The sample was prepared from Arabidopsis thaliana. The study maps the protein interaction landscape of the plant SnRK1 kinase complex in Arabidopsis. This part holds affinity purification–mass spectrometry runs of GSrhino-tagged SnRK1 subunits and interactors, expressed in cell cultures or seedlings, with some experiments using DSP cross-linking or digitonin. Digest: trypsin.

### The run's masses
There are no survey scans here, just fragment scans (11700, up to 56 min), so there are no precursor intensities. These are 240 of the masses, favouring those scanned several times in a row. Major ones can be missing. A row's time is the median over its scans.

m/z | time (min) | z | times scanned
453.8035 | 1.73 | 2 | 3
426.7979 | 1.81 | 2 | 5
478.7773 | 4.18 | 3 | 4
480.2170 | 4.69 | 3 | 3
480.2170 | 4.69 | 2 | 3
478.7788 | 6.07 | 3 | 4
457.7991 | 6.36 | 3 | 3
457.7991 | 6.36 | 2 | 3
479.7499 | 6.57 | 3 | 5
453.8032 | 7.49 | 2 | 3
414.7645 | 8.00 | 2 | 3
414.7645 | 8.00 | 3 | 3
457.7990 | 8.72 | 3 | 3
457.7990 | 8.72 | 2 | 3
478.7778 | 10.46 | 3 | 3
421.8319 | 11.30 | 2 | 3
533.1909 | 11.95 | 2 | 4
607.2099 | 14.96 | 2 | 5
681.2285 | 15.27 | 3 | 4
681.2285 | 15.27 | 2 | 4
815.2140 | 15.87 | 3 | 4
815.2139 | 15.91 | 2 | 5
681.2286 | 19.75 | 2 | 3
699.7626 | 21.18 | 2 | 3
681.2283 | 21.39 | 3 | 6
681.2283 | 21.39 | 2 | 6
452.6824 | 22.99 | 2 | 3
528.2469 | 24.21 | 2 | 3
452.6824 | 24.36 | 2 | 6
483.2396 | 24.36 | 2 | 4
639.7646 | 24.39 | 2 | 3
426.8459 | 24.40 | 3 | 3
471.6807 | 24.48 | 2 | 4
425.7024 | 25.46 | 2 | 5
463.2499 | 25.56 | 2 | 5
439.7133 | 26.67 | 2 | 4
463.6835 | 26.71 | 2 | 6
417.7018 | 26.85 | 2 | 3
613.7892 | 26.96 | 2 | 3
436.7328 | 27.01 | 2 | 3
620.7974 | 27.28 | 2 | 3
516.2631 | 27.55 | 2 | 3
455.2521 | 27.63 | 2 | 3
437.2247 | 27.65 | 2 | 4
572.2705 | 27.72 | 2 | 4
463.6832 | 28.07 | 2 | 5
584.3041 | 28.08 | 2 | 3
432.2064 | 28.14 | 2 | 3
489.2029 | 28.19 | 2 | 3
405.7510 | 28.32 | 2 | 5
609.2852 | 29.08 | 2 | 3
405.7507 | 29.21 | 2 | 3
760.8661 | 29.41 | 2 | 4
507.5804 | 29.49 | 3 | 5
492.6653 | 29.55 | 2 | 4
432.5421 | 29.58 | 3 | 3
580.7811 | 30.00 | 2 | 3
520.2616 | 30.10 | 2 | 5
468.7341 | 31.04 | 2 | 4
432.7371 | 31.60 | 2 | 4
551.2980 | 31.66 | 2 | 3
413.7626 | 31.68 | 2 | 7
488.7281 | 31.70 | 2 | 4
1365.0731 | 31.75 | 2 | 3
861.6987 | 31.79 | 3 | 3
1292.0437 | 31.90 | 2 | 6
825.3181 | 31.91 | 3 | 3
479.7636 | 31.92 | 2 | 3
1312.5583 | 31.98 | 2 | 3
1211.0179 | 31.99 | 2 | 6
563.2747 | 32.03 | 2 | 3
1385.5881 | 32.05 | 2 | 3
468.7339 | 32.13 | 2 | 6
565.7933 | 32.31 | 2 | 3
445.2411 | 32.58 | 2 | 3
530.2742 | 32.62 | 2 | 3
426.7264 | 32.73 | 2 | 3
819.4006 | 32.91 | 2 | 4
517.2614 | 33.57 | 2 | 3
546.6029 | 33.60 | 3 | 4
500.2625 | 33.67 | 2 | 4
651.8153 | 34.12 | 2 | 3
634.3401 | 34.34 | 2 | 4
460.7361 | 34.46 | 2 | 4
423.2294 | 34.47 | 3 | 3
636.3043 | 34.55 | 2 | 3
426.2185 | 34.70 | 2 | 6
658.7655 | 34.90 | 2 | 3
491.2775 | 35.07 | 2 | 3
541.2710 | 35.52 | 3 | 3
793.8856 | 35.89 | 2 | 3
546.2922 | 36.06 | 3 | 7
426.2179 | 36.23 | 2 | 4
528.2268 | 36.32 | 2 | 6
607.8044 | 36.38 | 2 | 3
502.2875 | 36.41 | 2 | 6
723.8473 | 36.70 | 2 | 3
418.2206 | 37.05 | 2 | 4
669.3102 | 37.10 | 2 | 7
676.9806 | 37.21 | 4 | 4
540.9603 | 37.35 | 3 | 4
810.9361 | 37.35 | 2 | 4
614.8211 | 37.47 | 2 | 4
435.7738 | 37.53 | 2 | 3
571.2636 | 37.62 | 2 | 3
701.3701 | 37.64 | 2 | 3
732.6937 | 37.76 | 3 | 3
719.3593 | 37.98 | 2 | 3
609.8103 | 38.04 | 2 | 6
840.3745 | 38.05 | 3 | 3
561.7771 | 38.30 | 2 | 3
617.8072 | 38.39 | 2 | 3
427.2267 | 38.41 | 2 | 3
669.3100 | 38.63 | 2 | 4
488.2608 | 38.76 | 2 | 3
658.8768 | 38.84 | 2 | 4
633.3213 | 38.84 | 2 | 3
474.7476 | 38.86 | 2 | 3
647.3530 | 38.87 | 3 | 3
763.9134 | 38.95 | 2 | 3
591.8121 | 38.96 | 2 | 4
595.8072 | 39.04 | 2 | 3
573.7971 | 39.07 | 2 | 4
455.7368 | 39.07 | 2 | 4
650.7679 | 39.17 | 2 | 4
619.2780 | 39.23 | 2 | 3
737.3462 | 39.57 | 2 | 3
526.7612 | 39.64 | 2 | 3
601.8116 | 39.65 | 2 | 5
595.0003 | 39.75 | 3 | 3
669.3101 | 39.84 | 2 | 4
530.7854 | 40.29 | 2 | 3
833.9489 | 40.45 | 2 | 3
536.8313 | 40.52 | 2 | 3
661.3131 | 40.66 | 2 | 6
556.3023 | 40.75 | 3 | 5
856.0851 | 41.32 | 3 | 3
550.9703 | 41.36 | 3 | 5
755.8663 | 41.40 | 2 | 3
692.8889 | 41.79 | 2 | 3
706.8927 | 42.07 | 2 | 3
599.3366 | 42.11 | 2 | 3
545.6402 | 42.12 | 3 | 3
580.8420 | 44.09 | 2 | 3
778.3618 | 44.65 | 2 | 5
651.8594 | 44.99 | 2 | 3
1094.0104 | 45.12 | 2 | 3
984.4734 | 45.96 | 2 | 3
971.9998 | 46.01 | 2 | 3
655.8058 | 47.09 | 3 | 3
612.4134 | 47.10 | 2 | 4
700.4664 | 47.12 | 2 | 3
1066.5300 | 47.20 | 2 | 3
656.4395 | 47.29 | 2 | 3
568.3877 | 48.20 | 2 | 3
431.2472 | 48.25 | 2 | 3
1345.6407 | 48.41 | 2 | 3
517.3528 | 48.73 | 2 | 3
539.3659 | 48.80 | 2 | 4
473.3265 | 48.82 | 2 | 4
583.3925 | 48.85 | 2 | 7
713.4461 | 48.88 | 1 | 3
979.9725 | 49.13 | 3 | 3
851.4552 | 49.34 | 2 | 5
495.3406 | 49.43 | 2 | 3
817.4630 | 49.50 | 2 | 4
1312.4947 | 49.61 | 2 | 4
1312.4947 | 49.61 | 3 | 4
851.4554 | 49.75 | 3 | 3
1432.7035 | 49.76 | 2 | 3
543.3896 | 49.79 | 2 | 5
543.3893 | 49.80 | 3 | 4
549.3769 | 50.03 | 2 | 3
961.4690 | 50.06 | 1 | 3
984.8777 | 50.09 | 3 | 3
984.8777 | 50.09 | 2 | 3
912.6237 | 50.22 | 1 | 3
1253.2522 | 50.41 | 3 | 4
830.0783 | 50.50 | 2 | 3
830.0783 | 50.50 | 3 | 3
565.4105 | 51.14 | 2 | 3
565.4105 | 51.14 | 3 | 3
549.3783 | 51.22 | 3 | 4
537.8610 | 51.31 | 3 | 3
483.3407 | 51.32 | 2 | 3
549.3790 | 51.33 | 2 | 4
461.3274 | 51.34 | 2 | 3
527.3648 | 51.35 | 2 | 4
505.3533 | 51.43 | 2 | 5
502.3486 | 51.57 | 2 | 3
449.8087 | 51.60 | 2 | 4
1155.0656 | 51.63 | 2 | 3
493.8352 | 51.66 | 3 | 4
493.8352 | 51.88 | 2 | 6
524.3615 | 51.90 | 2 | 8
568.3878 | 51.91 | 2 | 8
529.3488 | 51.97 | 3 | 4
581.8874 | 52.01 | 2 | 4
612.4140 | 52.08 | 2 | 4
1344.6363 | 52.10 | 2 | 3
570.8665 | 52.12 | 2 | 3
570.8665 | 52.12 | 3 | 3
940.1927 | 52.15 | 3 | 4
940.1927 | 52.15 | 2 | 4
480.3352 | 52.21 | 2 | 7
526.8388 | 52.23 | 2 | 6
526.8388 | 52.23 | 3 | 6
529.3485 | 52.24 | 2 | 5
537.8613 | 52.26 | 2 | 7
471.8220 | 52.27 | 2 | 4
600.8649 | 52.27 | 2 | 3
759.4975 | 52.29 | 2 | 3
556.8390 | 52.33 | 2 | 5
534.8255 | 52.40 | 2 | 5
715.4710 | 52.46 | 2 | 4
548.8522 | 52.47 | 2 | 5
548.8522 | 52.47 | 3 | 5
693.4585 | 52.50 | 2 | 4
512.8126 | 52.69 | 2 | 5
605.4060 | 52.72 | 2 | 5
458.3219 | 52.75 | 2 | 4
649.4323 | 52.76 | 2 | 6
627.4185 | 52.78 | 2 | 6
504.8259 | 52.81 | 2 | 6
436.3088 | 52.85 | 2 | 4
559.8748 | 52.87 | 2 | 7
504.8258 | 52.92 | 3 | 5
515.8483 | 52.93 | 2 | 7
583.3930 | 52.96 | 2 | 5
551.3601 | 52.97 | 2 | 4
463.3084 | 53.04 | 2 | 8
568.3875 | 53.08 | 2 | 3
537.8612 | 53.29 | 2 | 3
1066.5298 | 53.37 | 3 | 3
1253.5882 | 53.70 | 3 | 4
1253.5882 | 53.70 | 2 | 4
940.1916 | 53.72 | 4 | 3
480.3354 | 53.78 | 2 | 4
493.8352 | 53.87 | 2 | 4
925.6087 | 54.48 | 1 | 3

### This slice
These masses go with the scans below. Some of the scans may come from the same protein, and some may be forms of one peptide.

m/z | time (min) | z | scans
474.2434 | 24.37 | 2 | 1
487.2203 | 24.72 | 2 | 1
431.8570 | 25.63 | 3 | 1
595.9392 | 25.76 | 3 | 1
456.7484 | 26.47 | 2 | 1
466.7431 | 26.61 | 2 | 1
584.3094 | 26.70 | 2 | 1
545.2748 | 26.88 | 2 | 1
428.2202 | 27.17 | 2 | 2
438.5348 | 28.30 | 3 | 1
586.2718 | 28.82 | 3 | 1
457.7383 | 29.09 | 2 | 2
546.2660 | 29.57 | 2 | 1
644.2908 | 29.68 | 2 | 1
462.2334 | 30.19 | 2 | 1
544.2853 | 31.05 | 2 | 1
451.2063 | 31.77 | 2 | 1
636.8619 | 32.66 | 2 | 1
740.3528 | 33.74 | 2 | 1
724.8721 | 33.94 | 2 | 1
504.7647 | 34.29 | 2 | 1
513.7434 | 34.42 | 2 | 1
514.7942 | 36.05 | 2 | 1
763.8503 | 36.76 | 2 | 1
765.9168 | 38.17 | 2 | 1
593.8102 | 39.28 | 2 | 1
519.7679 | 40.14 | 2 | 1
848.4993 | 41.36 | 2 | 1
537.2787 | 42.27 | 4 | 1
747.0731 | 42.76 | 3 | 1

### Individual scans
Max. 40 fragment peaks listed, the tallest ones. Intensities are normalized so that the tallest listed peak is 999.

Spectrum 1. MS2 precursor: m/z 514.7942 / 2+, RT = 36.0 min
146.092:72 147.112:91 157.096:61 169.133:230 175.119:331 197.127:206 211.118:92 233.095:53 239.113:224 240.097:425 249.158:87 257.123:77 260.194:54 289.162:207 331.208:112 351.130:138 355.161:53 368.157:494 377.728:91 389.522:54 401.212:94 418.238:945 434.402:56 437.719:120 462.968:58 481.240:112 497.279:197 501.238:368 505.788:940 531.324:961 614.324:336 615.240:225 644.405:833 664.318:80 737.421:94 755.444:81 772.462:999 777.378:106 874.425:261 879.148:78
Peak labels:
  157.096 int GV
  175.119 y(1)+
  239.113 b(2)-H2O+
  240.097 b(2)-NH3+
  257.123 b(2)+
  331.208 y(3)+
  368.157 b(3)-NH3+
  377.728 y(7)-H2O++
  401.212 y(4)-NH3+
  418.238 y(4)+
  481.240 b(4)-NH3+
  505.788 prec-H2O++
  531.324 y(5)+
  644.405 y(6)+
  755.444 y(7)-NH3+
  772.462 y(7)+
Possible identities: {"QQQLLSGVR": "95%"}
Source protein: Eukaryotic translation initiation factor 3 subunit L (Q8H152)

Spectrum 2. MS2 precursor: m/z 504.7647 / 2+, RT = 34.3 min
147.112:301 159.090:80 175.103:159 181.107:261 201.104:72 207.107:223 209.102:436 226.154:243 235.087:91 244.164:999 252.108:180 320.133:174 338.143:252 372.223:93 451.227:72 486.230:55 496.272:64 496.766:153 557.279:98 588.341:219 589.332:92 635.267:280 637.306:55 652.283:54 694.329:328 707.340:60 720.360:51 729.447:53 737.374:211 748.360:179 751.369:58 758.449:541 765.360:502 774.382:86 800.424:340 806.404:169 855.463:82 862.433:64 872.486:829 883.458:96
Peak labels:
  147.112 y(1)+
  159.090 imm. W
  181.107 a(2)+
  209.102 b(2)+
  226.154 y(2)-H2O+
  244.164 y(2)+
  320.133 b(3)-H2O+
  338.143 b(3)+
  372.223 y(4)+
  451.227 b(4)+
  486.230 int EIWG
  637.306 b(5)+
  694.329 b(6)+
  737.374 a(7)+
  765.360 b(7)+
  800.424 y(7)+
Possible identities: {"HAEIWGAPK": "99%"}
Source protein: Heavy metal-associated isoprenylated plant protein 33 (HIPP33, F4JZL7) (or a close relative)

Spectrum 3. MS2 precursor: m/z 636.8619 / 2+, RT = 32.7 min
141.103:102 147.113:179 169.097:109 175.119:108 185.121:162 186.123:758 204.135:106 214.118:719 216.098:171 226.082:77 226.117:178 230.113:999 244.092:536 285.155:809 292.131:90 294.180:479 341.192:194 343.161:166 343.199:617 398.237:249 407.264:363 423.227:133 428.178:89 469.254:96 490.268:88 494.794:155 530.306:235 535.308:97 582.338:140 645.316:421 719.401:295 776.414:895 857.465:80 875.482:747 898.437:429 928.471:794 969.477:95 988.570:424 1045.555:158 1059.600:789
Peak labels:
  147.113 y(1)+
  186.123 a(2)+
  204.135 y(2)+
  214.118 b(2)+
  285.155 b(3)+
  341.192 y(3)+
  398.237 b(4)+
  469.254 y(4)+
  494.794 y(9)++
  530.306 y(10)++
  535.308 b(10)++
  582.338 y(5)+
  719.401 y(6)+
  776.414 y(7)+
  875.482 y(8)+
  988.570 y(9)+
  1059.600 y(10)+
Possible identities: {"NVALVGHLQHGK": "99%"}
Source protein: 110 kDa U5 small nuclear ribonucleoprotein component CLO (CLO, Q9LNC5) (or a close relative)

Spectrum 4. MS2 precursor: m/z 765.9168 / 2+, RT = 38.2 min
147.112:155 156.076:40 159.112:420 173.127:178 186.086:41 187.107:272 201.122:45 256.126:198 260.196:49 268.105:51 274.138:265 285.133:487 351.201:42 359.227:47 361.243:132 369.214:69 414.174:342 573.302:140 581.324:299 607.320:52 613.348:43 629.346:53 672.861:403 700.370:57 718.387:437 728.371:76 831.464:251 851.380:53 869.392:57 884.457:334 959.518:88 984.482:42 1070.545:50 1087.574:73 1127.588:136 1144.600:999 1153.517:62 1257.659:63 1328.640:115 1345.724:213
Peak labels:
  147.112 y(1)+
  159.112 a(2)+
  173.127 int SI-CO
  186.086 int GQ
  187.107 b(2)+
  201.122 int SI
  256.126 b(3)-H2O+
  260.196 y(2)+
  274.138 b(3)+
  361.243 y(3)+
  369.214 b(4)-H2O+
  581.324 y(5)+
  629.346 y(11)++
  672.861 y(12)++
  718.387 y(6)+
  831.464 y(7)+
  959.518 y(8)+
  1070.545 y(9)-NH3+
  1087.574 y(9)+
  1127.588 y(10)-NH3+
  1144.600 y(10)+
Possible identities: {"SVSIGQQIHGYTIK": "99%"}
Source protein: Pentatricopeptide repeat-containing protein At2g41080 (PCMP-H29, Q8S9M4)

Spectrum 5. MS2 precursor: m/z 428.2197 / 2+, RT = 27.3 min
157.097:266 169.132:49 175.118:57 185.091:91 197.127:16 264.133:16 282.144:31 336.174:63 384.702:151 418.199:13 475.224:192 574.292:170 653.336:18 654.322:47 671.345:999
Peak labels:
  157.097 a(2)+
  169.132 int PV-CO
  175.118 y(1)+
  185.091 b(2)+
  197.127 int PV
  264.133 b(3)-H2O+
  282.144 b(3)+
  336.174 y(7)++
  384.702 y(8)++
  418.199 y(4)+
  475.224 y(5)+
  574.292 y(6)+
  653.336 y(7)-H2O+
  654.322 y(7)-NH3+
  671.345 y(7)+
Possible identities: {"SPPVGGGER": "99%"}
Source protein: 110 kDa U5 small nuclear ribonucleoprotein component CLO (CLO, Q9LNC5) (or a close relative)

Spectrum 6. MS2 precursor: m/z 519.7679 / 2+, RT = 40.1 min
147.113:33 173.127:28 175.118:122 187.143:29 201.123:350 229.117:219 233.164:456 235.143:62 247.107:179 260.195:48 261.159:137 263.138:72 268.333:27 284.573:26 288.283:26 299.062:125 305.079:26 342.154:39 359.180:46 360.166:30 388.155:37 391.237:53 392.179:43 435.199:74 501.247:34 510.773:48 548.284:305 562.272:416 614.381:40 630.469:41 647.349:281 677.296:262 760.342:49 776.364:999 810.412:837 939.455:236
Peak labels:
  175.118 y(1)+
  201.123 a(2)+
  229.117 b(2)+
  235.143 int YV-CO
  263.138 int YV
  392.179 b(3)+
  435.199 y(3)+
  548.284 y(4)+
  647.349 y(5)+
  810.412 y(6)+
  939.455 y(7)+
Possible identities: {"VEYVLMER": "99%"}
Source protein: Protein CHROMATIN REMODELING 19 (ETL1, Q9ZUL5)

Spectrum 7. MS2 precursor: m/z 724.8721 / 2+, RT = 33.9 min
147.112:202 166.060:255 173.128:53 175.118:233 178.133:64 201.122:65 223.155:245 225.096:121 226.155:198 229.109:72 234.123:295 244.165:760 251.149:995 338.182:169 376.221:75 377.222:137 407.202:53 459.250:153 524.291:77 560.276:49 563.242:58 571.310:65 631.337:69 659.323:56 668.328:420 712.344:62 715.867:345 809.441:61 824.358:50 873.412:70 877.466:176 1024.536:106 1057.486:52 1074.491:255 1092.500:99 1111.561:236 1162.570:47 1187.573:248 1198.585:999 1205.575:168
Peak labels:
  147.112 y(1)+
  173.128 int SI-CO
  201.122 int SI
  223.155 a(2)+
  225.096 int HS
  226.155 y(2)-H2O+
  244.165 y(2)+
  251.149 b(2)+
  338.182 b(3)+
  407.202 b(4)-H2O+
  659.323 y(13)-H2O++
  668.328 y(13)++
  712.344 b(7)-H2O+
  715.867 prec-H2O++
  877.466 y(9)+
  1024.536 y(10)+
  1074.491 b(11)-H2O+
  1092.500 b(11)+
  1111.561 y(11)+
  1187.573 b(12)-H2O+
  1198.585 y(12)+
  1205.575 b(12)+
Possible identities: {"LHSSFGTTSSSIPK": "99%"}
Source protein: bZIP transcription factor 29 (BZIP29, Q8H1F0)

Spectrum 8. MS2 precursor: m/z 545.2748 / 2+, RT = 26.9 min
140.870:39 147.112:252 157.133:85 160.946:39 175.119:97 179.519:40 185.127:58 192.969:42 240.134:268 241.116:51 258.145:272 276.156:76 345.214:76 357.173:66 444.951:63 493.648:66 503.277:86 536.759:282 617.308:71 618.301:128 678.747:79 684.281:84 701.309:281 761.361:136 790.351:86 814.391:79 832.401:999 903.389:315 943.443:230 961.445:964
Peak labels:
  147.112 y(1)+
  240.134 b(2)-H2O+
  241.116 b(2)-NH3+
  258.145 b(2)+
  276.156 y(2)+
  357.173 int ENL
  503.277 y(4)+
  536.759 prec-NH3++
  684.281 b(6)-NH3+
  701.309 b(6)+
  761.361 y(6)+
  814.391 b(7)+
  832.401 y(7)+
  943.443 b(8)+
  961.445 y(8)+
Possible identities: {"KEAEENLEK": "99%"}
Source protein: COP1-interacting protein 4 (CIP4, Q9C5U5)

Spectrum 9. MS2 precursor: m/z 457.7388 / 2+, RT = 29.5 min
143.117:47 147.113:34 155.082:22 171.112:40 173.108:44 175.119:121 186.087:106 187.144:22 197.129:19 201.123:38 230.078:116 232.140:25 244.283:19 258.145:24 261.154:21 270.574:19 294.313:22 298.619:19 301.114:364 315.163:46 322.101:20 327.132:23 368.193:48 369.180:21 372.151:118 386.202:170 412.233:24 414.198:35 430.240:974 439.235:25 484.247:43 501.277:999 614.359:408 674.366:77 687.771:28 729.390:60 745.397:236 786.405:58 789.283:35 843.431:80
Peak labels:
  175.119 y(1)+
  186.087 b(3)+
  230.078 int GGD
  232.140 y(2)+
  301.114 b(4)+
  386.202 a(5)+
  412.233 y(4)-H2O+
  414.198 b(5)+
  430.240 y(4)+
  484.247 y(5)-NH3+
  501.277 y(5)+
  614.359 y(6)+
  729.390 y(7)+
  786.405 y(8)+
  843.431 y(9)+
Possible identities: {"AGGDIAPTGR": "99%"}
Source protein: bZIP transcription factor 30 (BZIP30, Q9SIG8)

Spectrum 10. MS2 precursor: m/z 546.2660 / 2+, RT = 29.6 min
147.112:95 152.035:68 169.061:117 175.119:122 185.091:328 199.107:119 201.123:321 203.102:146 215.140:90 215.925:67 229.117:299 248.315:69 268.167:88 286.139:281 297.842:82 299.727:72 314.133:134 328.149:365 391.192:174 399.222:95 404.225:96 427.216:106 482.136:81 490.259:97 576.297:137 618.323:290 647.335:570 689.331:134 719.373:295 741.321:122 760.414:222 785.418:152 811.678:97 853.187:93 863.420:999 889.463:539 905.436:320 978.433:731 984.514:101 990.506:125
Peak labels:
  175.119 y(1)+
  201.123 a(2)+
  229.117 b(2)+
  286.139 b(3)+
  391.192 y(3)+
  490.259 y(4)+
  618.323 y(5)+
  719.373 y(6)+
  863.420 y(8)+
  978.433 y(9)+
Possible identities: {"LDGSTQVTDR": "90%"}
Source protein: Protein CHROMATIN REMODELING 19 (ETL1, Q9ZUL5)

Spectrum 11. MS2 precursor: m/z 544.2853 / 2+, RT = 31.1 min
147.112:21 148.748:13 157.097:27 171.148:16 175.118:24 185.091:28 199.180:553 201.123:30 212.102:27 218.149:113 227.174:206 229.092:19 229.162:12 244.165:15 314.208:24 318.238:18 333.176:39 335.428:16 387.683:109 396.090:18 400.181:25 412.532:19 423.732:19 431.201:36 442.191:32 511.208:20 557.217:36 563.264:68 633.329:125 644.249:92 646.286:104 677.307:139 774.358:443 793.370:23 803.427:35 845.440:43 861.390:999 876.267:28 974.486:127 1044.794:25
Peak labels:
  147.112 y(1)+
  157.097 int SP-CO
  185.091 int SP
  199.180 a(2)+
  201.123 y(2)-NH3+
  212.102 int PN
  218.149 y(2)+
  227.174 b(2)+
  314.208 b(3)+
  333.176 y(3)+
  387.683 y(7)++
  400.181 int SPNT
  431.201 y(8)++
  442.191 int PNTE
  557.217 int PNTED
  563.264 y(5)+
  677.307 y(6)+
  774.358 y(7)+
  861.390 y(8)+
  974.486 y(9)+
Possible identities: {"IISPNTEDAK": "99%"}
Source protein: 26S proteasome regulatory subunit 7 homolog A (RPT1A, Q9SSB5) (or a close relative)

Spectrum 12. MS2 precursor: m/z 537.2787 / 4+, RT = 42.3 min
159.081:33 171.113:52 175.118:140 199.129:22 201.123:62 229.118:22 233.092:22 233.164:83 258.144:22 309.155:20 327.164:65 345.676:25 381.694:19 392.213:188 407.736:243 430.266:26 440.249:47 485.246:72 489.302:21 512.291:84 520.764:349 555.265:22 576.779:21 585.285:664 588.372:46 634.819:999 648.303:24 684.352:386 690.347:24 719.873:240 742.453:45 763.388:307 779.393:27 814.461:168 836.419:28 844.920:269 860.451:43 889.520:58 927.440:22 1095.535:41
Peak labels:
  171.113 b(2)+
  175.118 y(1)+
  201.123 int SI
  229.118 int VE
  258.144 b(3)+
  327.164 b(4)-H2O+
  392.213 y(6)++
  440.249 b(5)-H2O+
  485.246 y(8)++
  512.291 y(4)+
  520.764 y(9)++
  585.285 y(10)++
  634.819 y(11)++
  684.352 y(12)++
  690.347 b(7)-H2O+
  719.873 y(13)++
  763.388 y(14)++
  779.393 b(8)+
  844.920 y(15)++
  860.451 b(9)-H2O+
Possible identities: {"IGSSIYSAVVEAADRDVTHR": "99%"}
Source protein: UBP1-associated proteins 1A (UBA1A, Q9SHZ6)

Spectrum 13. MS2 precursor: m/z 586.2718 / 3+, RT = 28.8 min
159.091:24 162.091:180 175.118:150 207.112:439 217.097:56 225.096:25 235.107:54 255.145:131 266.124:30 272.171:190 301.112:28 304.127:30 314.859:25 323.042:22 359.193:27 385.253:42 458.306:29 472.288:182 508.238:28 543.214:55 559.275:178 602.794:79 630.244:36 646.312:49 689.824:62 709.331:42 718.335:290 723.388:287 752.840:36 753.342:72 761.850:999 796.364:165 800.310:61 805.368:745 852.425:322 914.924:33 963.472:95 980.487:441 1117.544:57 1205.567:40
Peak labels:
  175.118 y(1)+
  207.112 a(2)+
  217.097 b(2)-H2O+
  225.096 int SH
  235.107 b(2)+
  255.145 y(2)-NH3+
  266.124 int HQ
  272.171 y(2)+
  304.127 b(3)-H2O+
  385.253 y(3)+
  472.288 y(4)+
  508.238 y(14)+++
  559.275 y(9)++
  602.794 y(10)++
  646.312 y(11)++
  689.824 y(12)++
  709.331 y(13)-H2O++
  718.335 y(13)++
  723.388 y(6)+
  752.840 y(14)-H2O++
  753.342 y(14)-NH3++
  761.850 y(14)++
  796.364 y(15)-H2O++
  805.368 y(15)++
  852.425 y(7)+
  963.472 y(8)-NH3+
  980.487 y(8)+
  1117.544 y(9)+
Possible identities: {"FSSGSSSHQEHNSLPR": "99%"}
Source protein: Transcription factor bHLH129 (BHLH129, Q9ZW81)

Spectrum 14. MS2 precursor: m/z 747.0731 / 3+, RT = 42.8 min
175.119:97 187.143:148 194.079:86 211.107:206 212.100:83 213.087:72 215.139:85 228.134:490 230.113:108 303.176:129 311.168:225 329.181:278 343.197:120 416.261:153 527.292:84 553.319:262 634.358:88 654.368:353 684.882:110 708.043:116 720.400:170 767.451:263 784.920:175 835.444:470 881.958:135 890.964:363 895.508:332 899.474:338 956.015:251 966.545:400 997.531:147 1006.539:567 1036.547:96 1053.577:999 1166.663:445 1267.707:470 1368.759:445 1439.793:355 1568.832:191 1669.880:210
Peak labels:
  175.119 y(1)+
  187.143 int TL-CO
  211.107 b(2)-NH3+
  215.139 int TL
  228.134 b(2)+
  230.113 int QT
  303.176 y(2)+
  311.168 b(3)-H2O+
  329.181 b(3)+
  343.197 int QTL
  416.261 y(3)+
  527.292 y(9)++
  553.319 y(4)+
  634.358 y(11)++
  654.368 y(5)+
  684.882 y(12)++
  720.400 y(13)++
  767.451 y(6)+
  784.920 y(14)++
  835.444 y(15)++
  890.964 y(16)-NH3++
  895.508 y(7)+
  899.474 y(16)++
  956.015 y(17)++
  966.545 y(8)+
  997.531 y(18)-H2O++
  1006.539 y(18)++
  1036.547 y(9)-NH3+
  1053.577 y(9)+
  1166.663 y(10)+
  1267.707 y(11)+
  1368.759 y(12)+
  1439.793 y(13)+
  1568.832 y(14)+
  1669.880 y(15)+
Possible identities: {"VQTLQTEATTLSAQLTHLQR": "99%"}
Source protein: bZIP transcription factor 30 (BZIP30, Q9SIG8)

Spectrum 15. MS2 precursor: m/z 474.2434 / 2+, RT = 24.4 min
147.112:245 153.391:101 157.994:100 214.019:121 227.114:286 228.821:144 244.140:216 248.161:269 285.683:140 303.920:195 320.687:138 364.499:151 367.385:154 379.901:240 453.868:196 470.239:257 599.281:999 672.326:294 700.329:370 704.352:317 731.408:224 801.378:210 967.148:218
Peak labels:
  147.112 y(1)+
  227.114 b(2)-NH3+
  244.140 b(2)+
  248.161 y(2)+
  470.239 b(4)+
  599.281 b(5)+
  700.329 b(6)+
  704.352 y(6)+
  801.378 b(7)+
Possible identities: {"SRPEETTK": "98%"}
Source protein: DNA-damage-repair/toleration protein 111 (DRT111, P42698)

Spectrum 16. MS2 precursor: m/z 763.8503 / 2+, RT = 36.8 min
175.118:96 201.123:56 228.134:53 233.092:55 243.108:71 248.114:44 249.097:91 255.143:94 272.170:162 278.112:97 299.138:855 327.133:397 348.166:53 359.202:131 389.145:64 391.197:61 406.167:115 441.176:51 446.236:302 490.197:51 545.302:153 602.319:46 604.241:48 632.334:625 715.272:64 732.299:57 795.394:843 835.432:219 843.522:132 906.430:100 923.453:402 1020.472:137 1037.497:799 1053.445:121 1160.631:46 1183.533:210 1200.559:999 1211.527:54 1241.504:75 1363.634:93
Peak labels:
  175.118 y(1)+
  243.108 int NQ
  255.143 y(2)-NH3+
  272.170 y(2)+
  278.112 int YN
  299.138 a(2)+
  327.133 b(2)+
  359.202 y(3)+
  406.167 int YNQ
  441.176 int YYN
  446.236 y(4)+
  490.197 b(3)+
  545.302 y(5)+
  604.241 b(4)+
  632.334 y(6)+
  715.272 b(5)-NH3+
  732.299 b(5)+
  795.394 y(7)+
  906.430 y(8)-NH3+
  923.453 y(8)+
  1020.472 y(9)-NH3+
  1037.497 y(9)+
  1183.533 y(10)-NH3+
  1200.559 y(10)+
  1363.634 y(11)+
Possible identities: {"YYYNQYSVSSPR": "99%"}
Source protein: FCS-Like Zinc finger 1 (FLZ1, Q9FGQ9)

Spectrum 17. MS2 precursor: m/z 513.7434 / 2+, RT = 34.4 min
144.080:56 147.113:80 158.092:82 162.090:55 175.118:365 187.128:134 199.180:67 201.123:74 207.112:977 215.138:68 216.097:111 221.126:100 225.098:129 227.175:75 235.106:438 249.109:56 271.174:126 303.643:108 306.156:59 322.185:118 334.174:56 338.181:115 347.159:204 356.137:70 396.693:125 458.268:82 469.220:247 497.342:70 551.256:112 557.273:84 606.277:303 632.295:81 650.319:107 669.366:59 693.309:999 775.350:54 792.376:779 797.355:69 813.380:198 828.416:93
Peak labels:
  158.092 y(1)-NH3+
  175.118 y(1)+
  207.112 a(2)+
  225.098 int SH
  235.106 b(2)+
  303.643 y(4)++
  334.174 b(3)+
  338.181 y(2)+
  347.159 y(5)++
  356.137 int SHM
  396.693 y(6)++
  469.220 y(3)+
  606.277 y(4)+
  693.309 y(5)+
  775.350 y(6)-NH3+
  792.376 y(6)+
Possible identities: {"SFVSHMYR": "99%"}
Source protein: Eukaryotic translation initiation factor 3 subunit L (Q8H152)

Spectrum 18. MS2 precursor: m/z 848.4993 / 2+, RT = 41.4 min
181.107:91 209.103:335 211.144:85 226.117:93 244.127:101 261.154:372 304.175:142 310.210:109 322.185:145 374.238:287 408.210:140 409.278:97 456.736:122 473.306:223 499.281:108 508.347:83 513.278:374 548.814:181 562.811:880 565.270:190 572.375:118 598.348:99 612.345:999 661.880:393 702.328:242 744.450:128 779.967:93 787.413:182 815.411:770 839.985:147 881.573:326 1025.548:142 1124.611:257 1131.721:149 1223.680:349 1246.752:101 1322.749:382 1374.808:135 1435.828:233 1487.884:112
Peak labels:
  181.107 a(2)+
  209.103 b(2)+
  211.144 int LP
  244.127 y(2)-NH3+
  261.154 y(2)+
  304.175 b(3)-H2O+
  310.210 int PIV
  322.185 b(3)+
  374.238 y(3)+
  408.210 b(7)++
  409.278 int PIVV
  456.736 b(8)++
  473.306 y(4)+
  508.347 int PIVVV
  513.278 b(9)++
  562.811 b(10)++
  565.270 b(5)+
  572.375 y(5)+
  612.345 b(11)++
  661.880 b(12)++
  702.328 b(6)+
  744.450 y(13)++
  779.967 y(14)++
  787.413 a(7)+
  815.411 b(7)+
  839.985 prec-NH3++
  881.573 y(8)+
  1025.548 b(9)+
  1124.611 b(10)+
  1131.721 y(10)+
  1223.680 b(11)+
  1246.752 y(11)+
  1322.749 b(12)+
  1374.808 y(12)+
  1435.828 b(13)+
  1487.884 y(13)+
Possible identities: {"HAIQDHLPIVVVINK": "99%"}
Source protein: 110 kDa U5 small nuclear ribonucleoprotein component CLO (CLO, Q9LNC5) (or a close relative)

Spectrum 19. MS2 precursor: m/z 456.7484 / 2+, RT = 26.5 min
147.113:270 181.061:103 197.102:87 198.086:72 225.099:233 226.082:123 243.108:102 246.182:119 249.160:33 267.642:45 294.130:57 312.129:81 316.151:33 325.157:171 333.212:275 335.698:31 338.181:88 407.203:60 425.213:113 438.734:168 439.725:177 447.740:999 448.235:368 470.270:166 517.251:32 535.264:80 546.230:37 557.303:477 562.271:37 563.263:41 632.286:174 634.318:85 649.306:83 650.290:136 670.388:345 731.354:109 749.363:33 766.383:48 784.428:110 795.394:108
Peak labels:
  147.113 y(1)+
  225.099 b(2)-H2O+
  226.082 b(2)-NH3+
  243.108 b(2)+
  246.182 y(2)+
  312.129 int SHS
  325.157 b(6)-H2O++
  333.212 y(3)+
  335.698 y(6)++
  338.181 b(3)-H2O+
  425.213 b(4)-H2O+
  447.740 prec-H2O++
  448.235 prec-NH3++
  470.270 y(4)+
  557.303 y(5)+
  562.271 b(5)-H2O+
  563.263 b(5)-NH3+
  649.306 b(6)-H2O+
  650.290 b(6)-NH3+
  670.388 y(6)+
  749.363 b(7)-NH3+
  766.383 b(7)+
  784.428 y(7)+
Possible identities: {"QNLSHSVK": "99%"}
Source protein: FCS-Like Zinc finger 1 (FLZ1, Q9FGQ9)

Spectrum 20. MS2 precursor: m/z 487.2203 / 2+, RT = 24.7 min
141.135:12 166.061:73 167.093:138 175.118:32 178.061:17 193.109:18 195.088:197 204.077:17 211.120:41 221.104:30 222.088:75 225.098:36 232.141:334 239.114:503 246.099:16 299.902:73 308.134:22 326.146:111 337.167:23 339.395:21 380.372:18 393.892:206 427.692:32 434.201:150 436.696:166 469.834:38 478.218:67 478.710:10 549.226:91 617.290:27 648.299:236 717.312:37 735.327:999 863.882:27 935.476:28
Peak labels:
  175.118 y(1)+
  211.120 a(2)+
  221.104 b(2)-H2O+
  225.098 int HS
  232.141 y(2)+
  239.114 b(2)+
  308.134 b(3)-H2O+
  326.146 b(3)+
  427.692 y(8)-H2O++
  434.201 y(4)+
  436.696 y(8)++
  478.218 prec-H2O++
  478.710 prec-NH3++
  549.226 y(5)+
  648.299 y(6)+
  717.312 y(7)-H2O+
  735.327 y(7)+
Possible identities: {"THSVDSDGR": "99%"}
Source protein: Eukaryotic translation initiation factor 3 subunit L (Q8H152)

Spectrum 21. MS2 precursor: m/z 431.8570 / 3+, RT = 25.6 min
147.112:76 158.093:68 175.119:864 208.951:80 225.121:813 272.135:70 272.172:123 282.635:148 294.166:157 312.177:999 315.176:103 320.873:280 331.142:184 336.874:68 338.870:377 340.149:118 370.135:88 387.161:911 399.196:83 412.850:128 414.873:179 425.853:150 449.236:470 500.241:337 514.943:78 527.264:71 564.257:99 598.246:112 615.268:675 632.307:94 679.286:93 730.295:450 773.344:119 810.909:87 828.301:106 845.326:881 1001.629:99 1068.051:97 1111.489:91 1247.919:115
Peak labels:
  158.093 y(1)-NH3+
  175.119 y(1)+
  225.121 y(3)++
  272.135 b(2)+
  282.635 y(4)++
  294.166 y(2)-H2O+
  312.177 y(2)+
  331.142 y(5)-H2O++
  340.149 y(5)++
  370.135 b(3)-NH3+
  387.161 b(3)+
  425.853 prec-H2O+++
  449.236 y(3)+
  500.241 b(4)+
  564.257 y(4)+
  598.246 b(5)-NH3+
  615.268 b(5)+
  679.286 y(5)+
  730.295 b(6)+
  828.301 b(7)-NH3+
  845.326 b(7)+
Possible identities: {"RDDLDDDHHR": "99%"}
Source protein: Splicing factor U2af large subunit B (U2AF65B, Q8L716)

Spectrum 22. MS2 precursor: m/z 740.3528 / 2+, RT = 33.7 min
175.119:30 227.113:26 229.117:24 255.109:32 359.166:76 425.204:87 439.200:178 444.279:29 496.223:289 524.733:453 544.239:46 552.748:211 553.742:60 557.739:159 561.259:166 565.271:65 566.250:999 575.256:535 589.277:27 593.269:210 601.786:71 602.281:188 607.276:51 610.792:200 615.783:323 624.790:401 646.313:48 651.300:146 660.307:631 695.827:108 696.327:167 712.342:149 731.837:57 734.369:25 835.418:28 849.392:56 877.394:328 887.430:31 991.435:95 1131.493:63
Peak labels:
  227.113 b(2)-NH3+
  359.166 b(3)+
  439.200 b(7)++
  496.223 b(8)++
  524.733 b(9)++
  565.271 a(5)+
  566.250 b(10)-H2O++
  575.256 b(10)++
  593.269 b(5)+
  615.783 b(11)-H2O++
  624.790 b(11)++
  651.300 b(12)-H2O++
  660.307 b(12)++
  695.827 b(13)++
  696.327 b(13)++ isotope
  731.837 prec-NH3++
  877.394 b(7)+
  887.430 y(9)+
  991.435 b(8)+
  1131.493 b(10)-H2O+
Possible identities: {"SRDYAFHNGTVAAA": "99%"}
Source protein: FCS-Like Zinc finger 1 (FLZ1, Q9FGQ9)

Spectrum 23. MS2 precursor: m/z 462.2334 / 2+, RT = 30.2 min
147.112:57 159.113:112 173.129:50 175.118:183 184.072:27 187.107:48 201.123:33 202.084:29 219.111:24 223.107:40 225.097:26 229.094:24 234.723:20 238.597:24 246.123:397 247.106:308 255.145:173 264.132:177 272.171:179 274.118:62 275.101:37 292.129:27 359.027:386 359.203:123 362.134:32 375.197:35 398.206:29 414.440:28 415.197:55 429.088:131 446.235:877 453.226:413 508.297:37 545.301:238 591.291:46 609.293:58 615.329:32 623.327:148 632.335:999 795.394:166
Compared with scan 16, the neutral mass is about 603.23 Da lighter. The peaks in common include that scan's y(1)+, y(2)+, y(3)+, y(4)+, y(5)+, y(6)+ and y(7)+.
Peak labels:
  159.113 int SV-CO
  175.118 y(1)+
  187.107 int SV
  255.145 y(2)-NH3+
  264.132 a(2)+
  272.171 y(2)+
  274.118 b(2)-H2O+
  275.101 b(2)-NH3+
  292.129 b(2)+
  359.203 y(3)+
  362.134 b(3)-NH3+
  398.206 y(7)++
  446.235 y(4)+
  453.226 prec-H2O++
  545.301 y(5)+
  632.335 y(6)+
  795.394 y(7)+
Possible identities: {"QYSVSSPR": "99%"}
Source protein: FCS-Like Zinc finger 1 (FLZ1, Q9FGQ9) (or a close relative)

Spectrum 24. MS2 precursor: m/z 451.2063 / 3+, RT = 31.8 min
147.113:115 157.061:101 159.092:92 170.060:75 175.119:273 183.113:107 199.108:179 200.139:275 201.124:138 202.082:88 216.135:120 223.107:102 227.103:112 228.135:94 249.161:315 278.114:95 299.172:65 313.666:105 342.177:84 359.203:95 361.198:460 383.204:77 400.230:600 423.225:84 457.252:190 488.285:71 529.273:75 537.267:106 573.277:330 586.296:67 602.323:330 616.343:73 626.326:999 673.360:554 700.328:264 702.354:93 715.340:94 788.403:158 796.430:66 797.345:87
Peak labels: no ion series assigned
Possible identities: unknown

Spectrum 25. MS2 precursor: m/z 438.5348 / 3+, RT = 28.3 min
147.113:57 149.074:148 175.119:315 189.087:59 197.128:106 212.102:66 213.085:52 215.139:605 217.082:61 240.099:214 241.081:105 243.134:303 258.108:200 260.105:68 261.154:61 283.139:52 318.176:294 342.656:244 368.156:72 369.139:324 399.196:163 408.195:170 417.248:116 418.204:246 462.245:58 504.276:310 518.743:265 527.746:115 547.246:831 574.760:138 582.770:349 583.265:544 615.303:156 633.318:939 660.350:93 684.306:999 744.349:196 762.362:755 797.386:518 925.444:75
Peak labels:
  175.119 y(1)+
  240.099 int QE-H2O
  258.108 int QE
  260.105 b(2)+
  342.656 y(5)++
  399.196 y(6)++
  418.204 y(3)+
  518.743 y(8)-H2O++
  527.746 y(8)++
  547.246 y(4)+
  582.770 y(9)-H2O++
  583.265 y(9)-NH3++
  684.306 y(5)+
  797.386 y(6)+
  925.444 y(7)+
Possible identities: {"MQEQLHENER": "99%"}
Source protein: DUF7725 domain-containing protein (At5g53620, A0A178UAS7)

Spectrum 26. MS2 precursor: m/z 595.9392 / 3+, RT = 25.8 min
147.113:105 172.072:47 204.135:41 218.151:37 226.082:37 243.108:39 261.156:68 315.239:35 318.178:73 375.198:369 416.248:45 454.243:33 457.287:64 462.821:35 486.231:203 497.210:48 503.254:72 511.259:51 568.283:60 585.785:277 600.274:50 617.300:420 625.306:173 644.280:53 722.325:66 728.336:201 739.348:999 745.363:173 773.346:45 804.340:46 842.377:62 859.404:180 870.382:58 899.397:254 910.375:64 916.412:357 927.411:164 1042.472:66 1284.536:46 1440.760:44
Peak labels:
  147.113 y(1)+
  172.072 int GN
  204.135 y(2)+
  243.108 int NQ
  261.156 y(3)+
  318.178 y(4)+
  375.198 y(5)+
  454.243 b(6)+
  486.231 y(6)-NH3+
  503.254 y(6)+
  511.259 b(7)+
  568.283 b(8)+
  600.274 y(7)-NH3+
  617.300 y(7)+
  625.306 b(9)+
  722.325 b(10)-NH3+
  728.336 y(8)-NH3+
  739.348 b(10)+
  745.363 y(8)+
  842.377 y(9)-NH3+
  859.404 y(9)+
  870.382 b(11)+
  899.397 y(10)-NH3+
  910.375 b(12)-NH3+
  927.411 b(12)+
Possible identities: {"KGGPGGGGGNMGNQNQGGGGK": "99%"}
Source protein: Heavy metal-associated isoprenylated plant protein 33 (HIPP33, F4JZL7)

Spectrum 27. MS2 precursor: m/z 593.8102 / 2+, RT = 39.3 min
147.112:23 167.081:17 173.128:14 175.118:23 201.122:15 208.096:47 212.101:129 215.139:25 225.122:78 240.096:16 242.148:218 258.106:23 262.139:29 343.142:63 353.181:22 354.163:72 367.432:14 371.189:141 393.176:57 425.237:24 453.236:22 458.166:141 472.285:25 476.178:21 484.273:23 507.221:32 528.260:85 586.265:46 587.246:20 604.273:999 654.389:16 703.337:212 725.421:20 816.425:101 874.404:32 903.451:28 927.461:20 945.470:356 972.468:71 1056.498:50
Peak labels:
  147.112 y(1)+
  212.101 int PN
  225.122 b(2)-NH3+
  240.096 int QE-H2O
  242.148 b(2)+
  258.106 int QE
  262.139 y(2)+
  343.142 int PNM
  353.181 b(3)-H2O+
  354.163 b(3)-NH3+
  371.189 b(3)+
  393.176 y(3)+
  458.166 int PNMD
  484.273 b(4)+
  507.221 y(4)+
  528.260 y(9)-H2O++
  586.265 y(5)-H2O+
  587.246 y(5)-NH3+
  604.273 y(5)+
  703.337 y(6)+
  816.425 y(7)+
  927.461 y(8)-H2O+
  945.470 y(8)+
  1056.498 y(9)-NH3+
Possible identities: {"LQELVPNMDK": "99%"}
Source protein: Transcription factor bHLH129 (BHLH129, Q9ZW81) (or a close relative)

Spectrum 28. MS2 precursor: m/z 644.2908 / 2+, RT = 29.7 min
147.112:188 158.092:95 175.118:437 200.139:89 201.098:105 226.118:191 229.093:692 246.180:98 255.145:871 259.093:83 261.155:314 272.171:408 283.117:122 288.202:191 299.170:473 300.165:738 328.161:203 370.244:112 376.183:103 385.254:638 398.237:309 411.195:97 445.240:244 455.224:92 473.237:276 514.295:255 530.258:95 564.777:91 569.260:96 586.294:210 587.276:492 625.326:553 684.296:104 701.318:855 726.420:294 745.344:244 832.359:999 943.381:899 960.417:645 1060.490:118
Peak labels:
  147.112 y(1)+
  201.098 a(4)+
  229.093 b(4)+
  261.155 y(3)+
  300.165 a(5)+
  328.161 b(5)+
  376.183 y(4)+
  473.237 y(5)+
  530.258 y(6)+
  587.276 y(7)+
  684.296 y(8)-NH3+
  701.318 y(8)+
  832.359 y(9)+
  960.417 y(10)+
Possible identities: {"GGGGVQMNGGPN[Deamidated]GGK": "98%"}
Source protein: Heavy metal-associated isoprenylated plant protein 33 (HIPP33, F4JZL7)

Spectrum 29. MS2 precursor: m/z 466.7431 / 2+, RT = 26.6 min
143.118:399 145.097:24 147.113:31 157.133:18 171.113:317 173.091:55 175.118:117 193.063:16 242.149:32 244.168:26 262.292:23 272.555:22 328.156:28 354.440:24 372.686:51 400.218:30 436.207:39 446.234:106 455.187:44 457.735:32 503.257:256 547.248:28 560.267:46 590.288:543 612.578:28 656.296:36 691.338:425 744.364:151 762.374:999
Peak labels:
  143.118 a(2)+
  145.097 int AT-CO
  171.113 b(2)+
  173.091 int AT
  175.118 y(1)+
  242.149 b(3)+
  372.686 y(8)-H2O++
  446.234 y(4)+
  457.735 prec-H2O++
  503.257 y(5)+
  590.288 y(6)+
  691.338 y(7)+
  744.364 y(8)-H2O+
  762.374 y(8)+
Possible identities: {"AVATSGPSSR": "99%"}
Source protein: Low temperature viability protein (C24_LOCUS15236, A0A5S9XJE9)

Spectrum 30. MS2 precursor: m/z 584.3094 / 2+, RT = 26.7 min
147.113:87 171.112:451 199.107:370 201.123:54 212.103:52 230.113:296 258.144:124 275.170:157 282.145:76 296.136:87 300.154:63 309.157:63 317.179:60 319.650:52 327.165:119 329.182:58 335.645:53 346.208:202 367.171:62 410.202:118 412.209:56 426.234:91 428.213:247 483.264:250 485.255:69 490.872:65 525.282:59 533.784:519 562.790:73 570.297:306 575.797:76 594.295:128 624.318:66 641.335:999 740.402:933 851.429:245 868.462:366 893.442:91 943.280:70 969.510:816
Peak labels:
  147.113 y(1)+
  171.112 a(2)+
  199.107 b(2)+
  212.103 int TQ-H2O
  230.113 int TQ
  258.144 y(2)-NH3+
  275.170 y(2)+
  282.145 b(3)-H2O+
  296.136 int ASH
  300.154 b(3)+
  309.157 int PTQ-H2O
  327.165 int PTQ
  329.182 y(3)-NH3+
  346.208 y(3)+
  367.171 int ASHA
  410.202 b(4)-H2O+
  426.234 int PTQV
  428.213 b(4)+
  483.264 y(4)+
  485.255 y(9)++
  533.784 y(10)++
  570.297 y(5)+
  575.797 prec-NH3++
  641.335 y(6)+
  740.402 y(7)+
  851.429 y(8)-NH3+
  868.462 y(8)+
  893.442 b(9)+
  969.510 y(9)+
Possible identities: {"TPTQVASHAQK": "99%"}
Source protein: Transcription factor KUA1 (KUA1, Q9LVS0) (or a close relative)

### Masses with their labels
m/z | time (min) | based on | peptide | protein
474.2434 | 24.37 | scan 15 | SRPEETTK | DRT111
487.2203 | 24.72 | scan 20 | THSVDSDGR | Eukaryotic translation initiation factor 3 subunit L (Q8H152)
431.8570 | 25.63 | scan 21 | RDDLDDDHHR | U2AF65B
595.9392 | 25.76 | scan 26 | KGGPGGGGGNMGNQNQGGGGK | HIPP33
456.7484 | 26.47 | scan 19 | QNLSHSVK | FLZ1
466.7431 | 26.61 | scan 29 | AVATSGPSSR | Low temperature viability protein (A0A5S9XJE9)
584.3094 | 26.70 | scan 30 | TPTQVASHAQK | KUA1 (or a close relative)
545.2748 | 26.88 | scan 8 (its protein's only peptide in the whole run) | KEAEENLEK | CIP4 (rests on one peptide)
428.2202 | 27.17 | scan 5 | SPPVGGGER | CLO (or a close relative)
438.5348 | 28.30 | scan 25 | MQEQLHENER | DUF7725 domain-containing protein (A0A178UAS7)
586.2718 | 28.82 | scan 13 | FSSGSSSHQEHNSLPR | BHLH129
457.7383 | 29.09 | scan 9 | AGGDIAPTGR | BZIP30
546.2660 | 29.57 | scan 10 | LDGSTQVTDR | ETL1
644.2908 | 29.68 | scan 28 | GGGGVQMNGGPN[Deamidated]GGK | HIPP33
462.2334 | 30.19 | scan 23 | QYSVSSPR | FLZ1 (or a close relative)
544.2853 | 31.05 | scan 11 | IISPNTEDAK | RPT1A (or a close relative)
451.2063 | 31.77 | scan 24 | unlabelled | -
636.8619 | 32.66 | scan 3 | NVALVGHLQHGK | CLO (or a close relative)
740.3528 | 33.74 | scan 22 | SRDYAFHNGTVAAA | FLZ1
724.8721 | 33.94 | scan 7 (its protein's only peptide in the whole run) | LHSSFGTTSSSIPK | BZIP29 (rests on one peptide)
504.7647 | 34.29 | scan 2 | HAEIWGAPK | HIPP33 (or a close relative)
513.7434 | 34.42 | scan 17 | SFVSHMYR | Eukaryotic translation initiation factor 3 subunit L (Q8H152)
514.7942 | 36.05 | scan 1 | QQQLLSGVR | Eukaryotic translation initiation factor 3 subunit L (Q8H152)
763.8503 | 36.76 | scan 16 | YYYNQYSVSSPR | FLZ1
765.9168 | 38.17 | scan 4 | SVSIGQQIHGYTIK | PCMP-H29
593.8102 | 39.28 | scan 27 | LQELVPNMDK | BHLH129 (or a close relative)
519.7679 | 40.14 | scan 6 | VEYVLMER | ETL1
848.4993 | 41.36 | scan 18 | HAIQDHLPIVVVINK | CLO (or a close relative)
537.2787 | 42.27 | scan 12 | IGSSIYSAVVEAADRDVTHR | UBA1A
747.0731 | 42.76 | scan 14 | VQTLQTEATTLSAQLTHLQR | BZIP30

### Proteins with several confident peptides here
- Scans 1, 17 and 20: 3 peptides of Eukaryotic translation initiation factor 3 subunit L (Q8H152). These scans cover residues 29-36, 411-419 and 455-463 of its 514 residues.
- Scans 2, 26 and 28: 3 peptides of Heavy metal-associated isoprenylated plant protein 33 (HIPP33, F4JZL7). These scans cover residues 70-78, 323-343 and 370-384 of its 587 residues. 1 of the peptides could also come from a close relative.
- Scans 3, 5 and 18: 3 peptides of 110 kDa U5 small nuclear ribonucleoprotein component CLO (CLO, Q9LNC5). These scans cover residues 140-151, 256-270 and 373-381 of its 987 residues. Each could also come from a close relative.
- Scans 6 and 10: 2 peptides of Protein CHROMATIN REMODELING 19 (ETL1, Q9ZUL5). These scans cover residues 455-462 and 634-643 of its 763 residues.
- Scans 9 and 14: 2 peptides of bZIP transcription factor 30 (BZIP30, Q9SIG8). These scans cover residues 285-294 and 402-421 of its 519 residues.
- Scans 13 and 27: 2 peptides of Transcription factor bHLH129 (BHLH129, Q9ZW81). These scans cover residues 132-147 and 262-271 of its 297 residues. 1 of the peptides could also come from a close relative.
- Scans 16, 19, 22 and 23: 4 peptides of FCS-Like Zinc finger 1 (FLZ1, Q9FGQ9). These scans cover residues 67-78, 143-150 and 164-177 of its 177 residues. 1 of the peptides could also come from a close relative.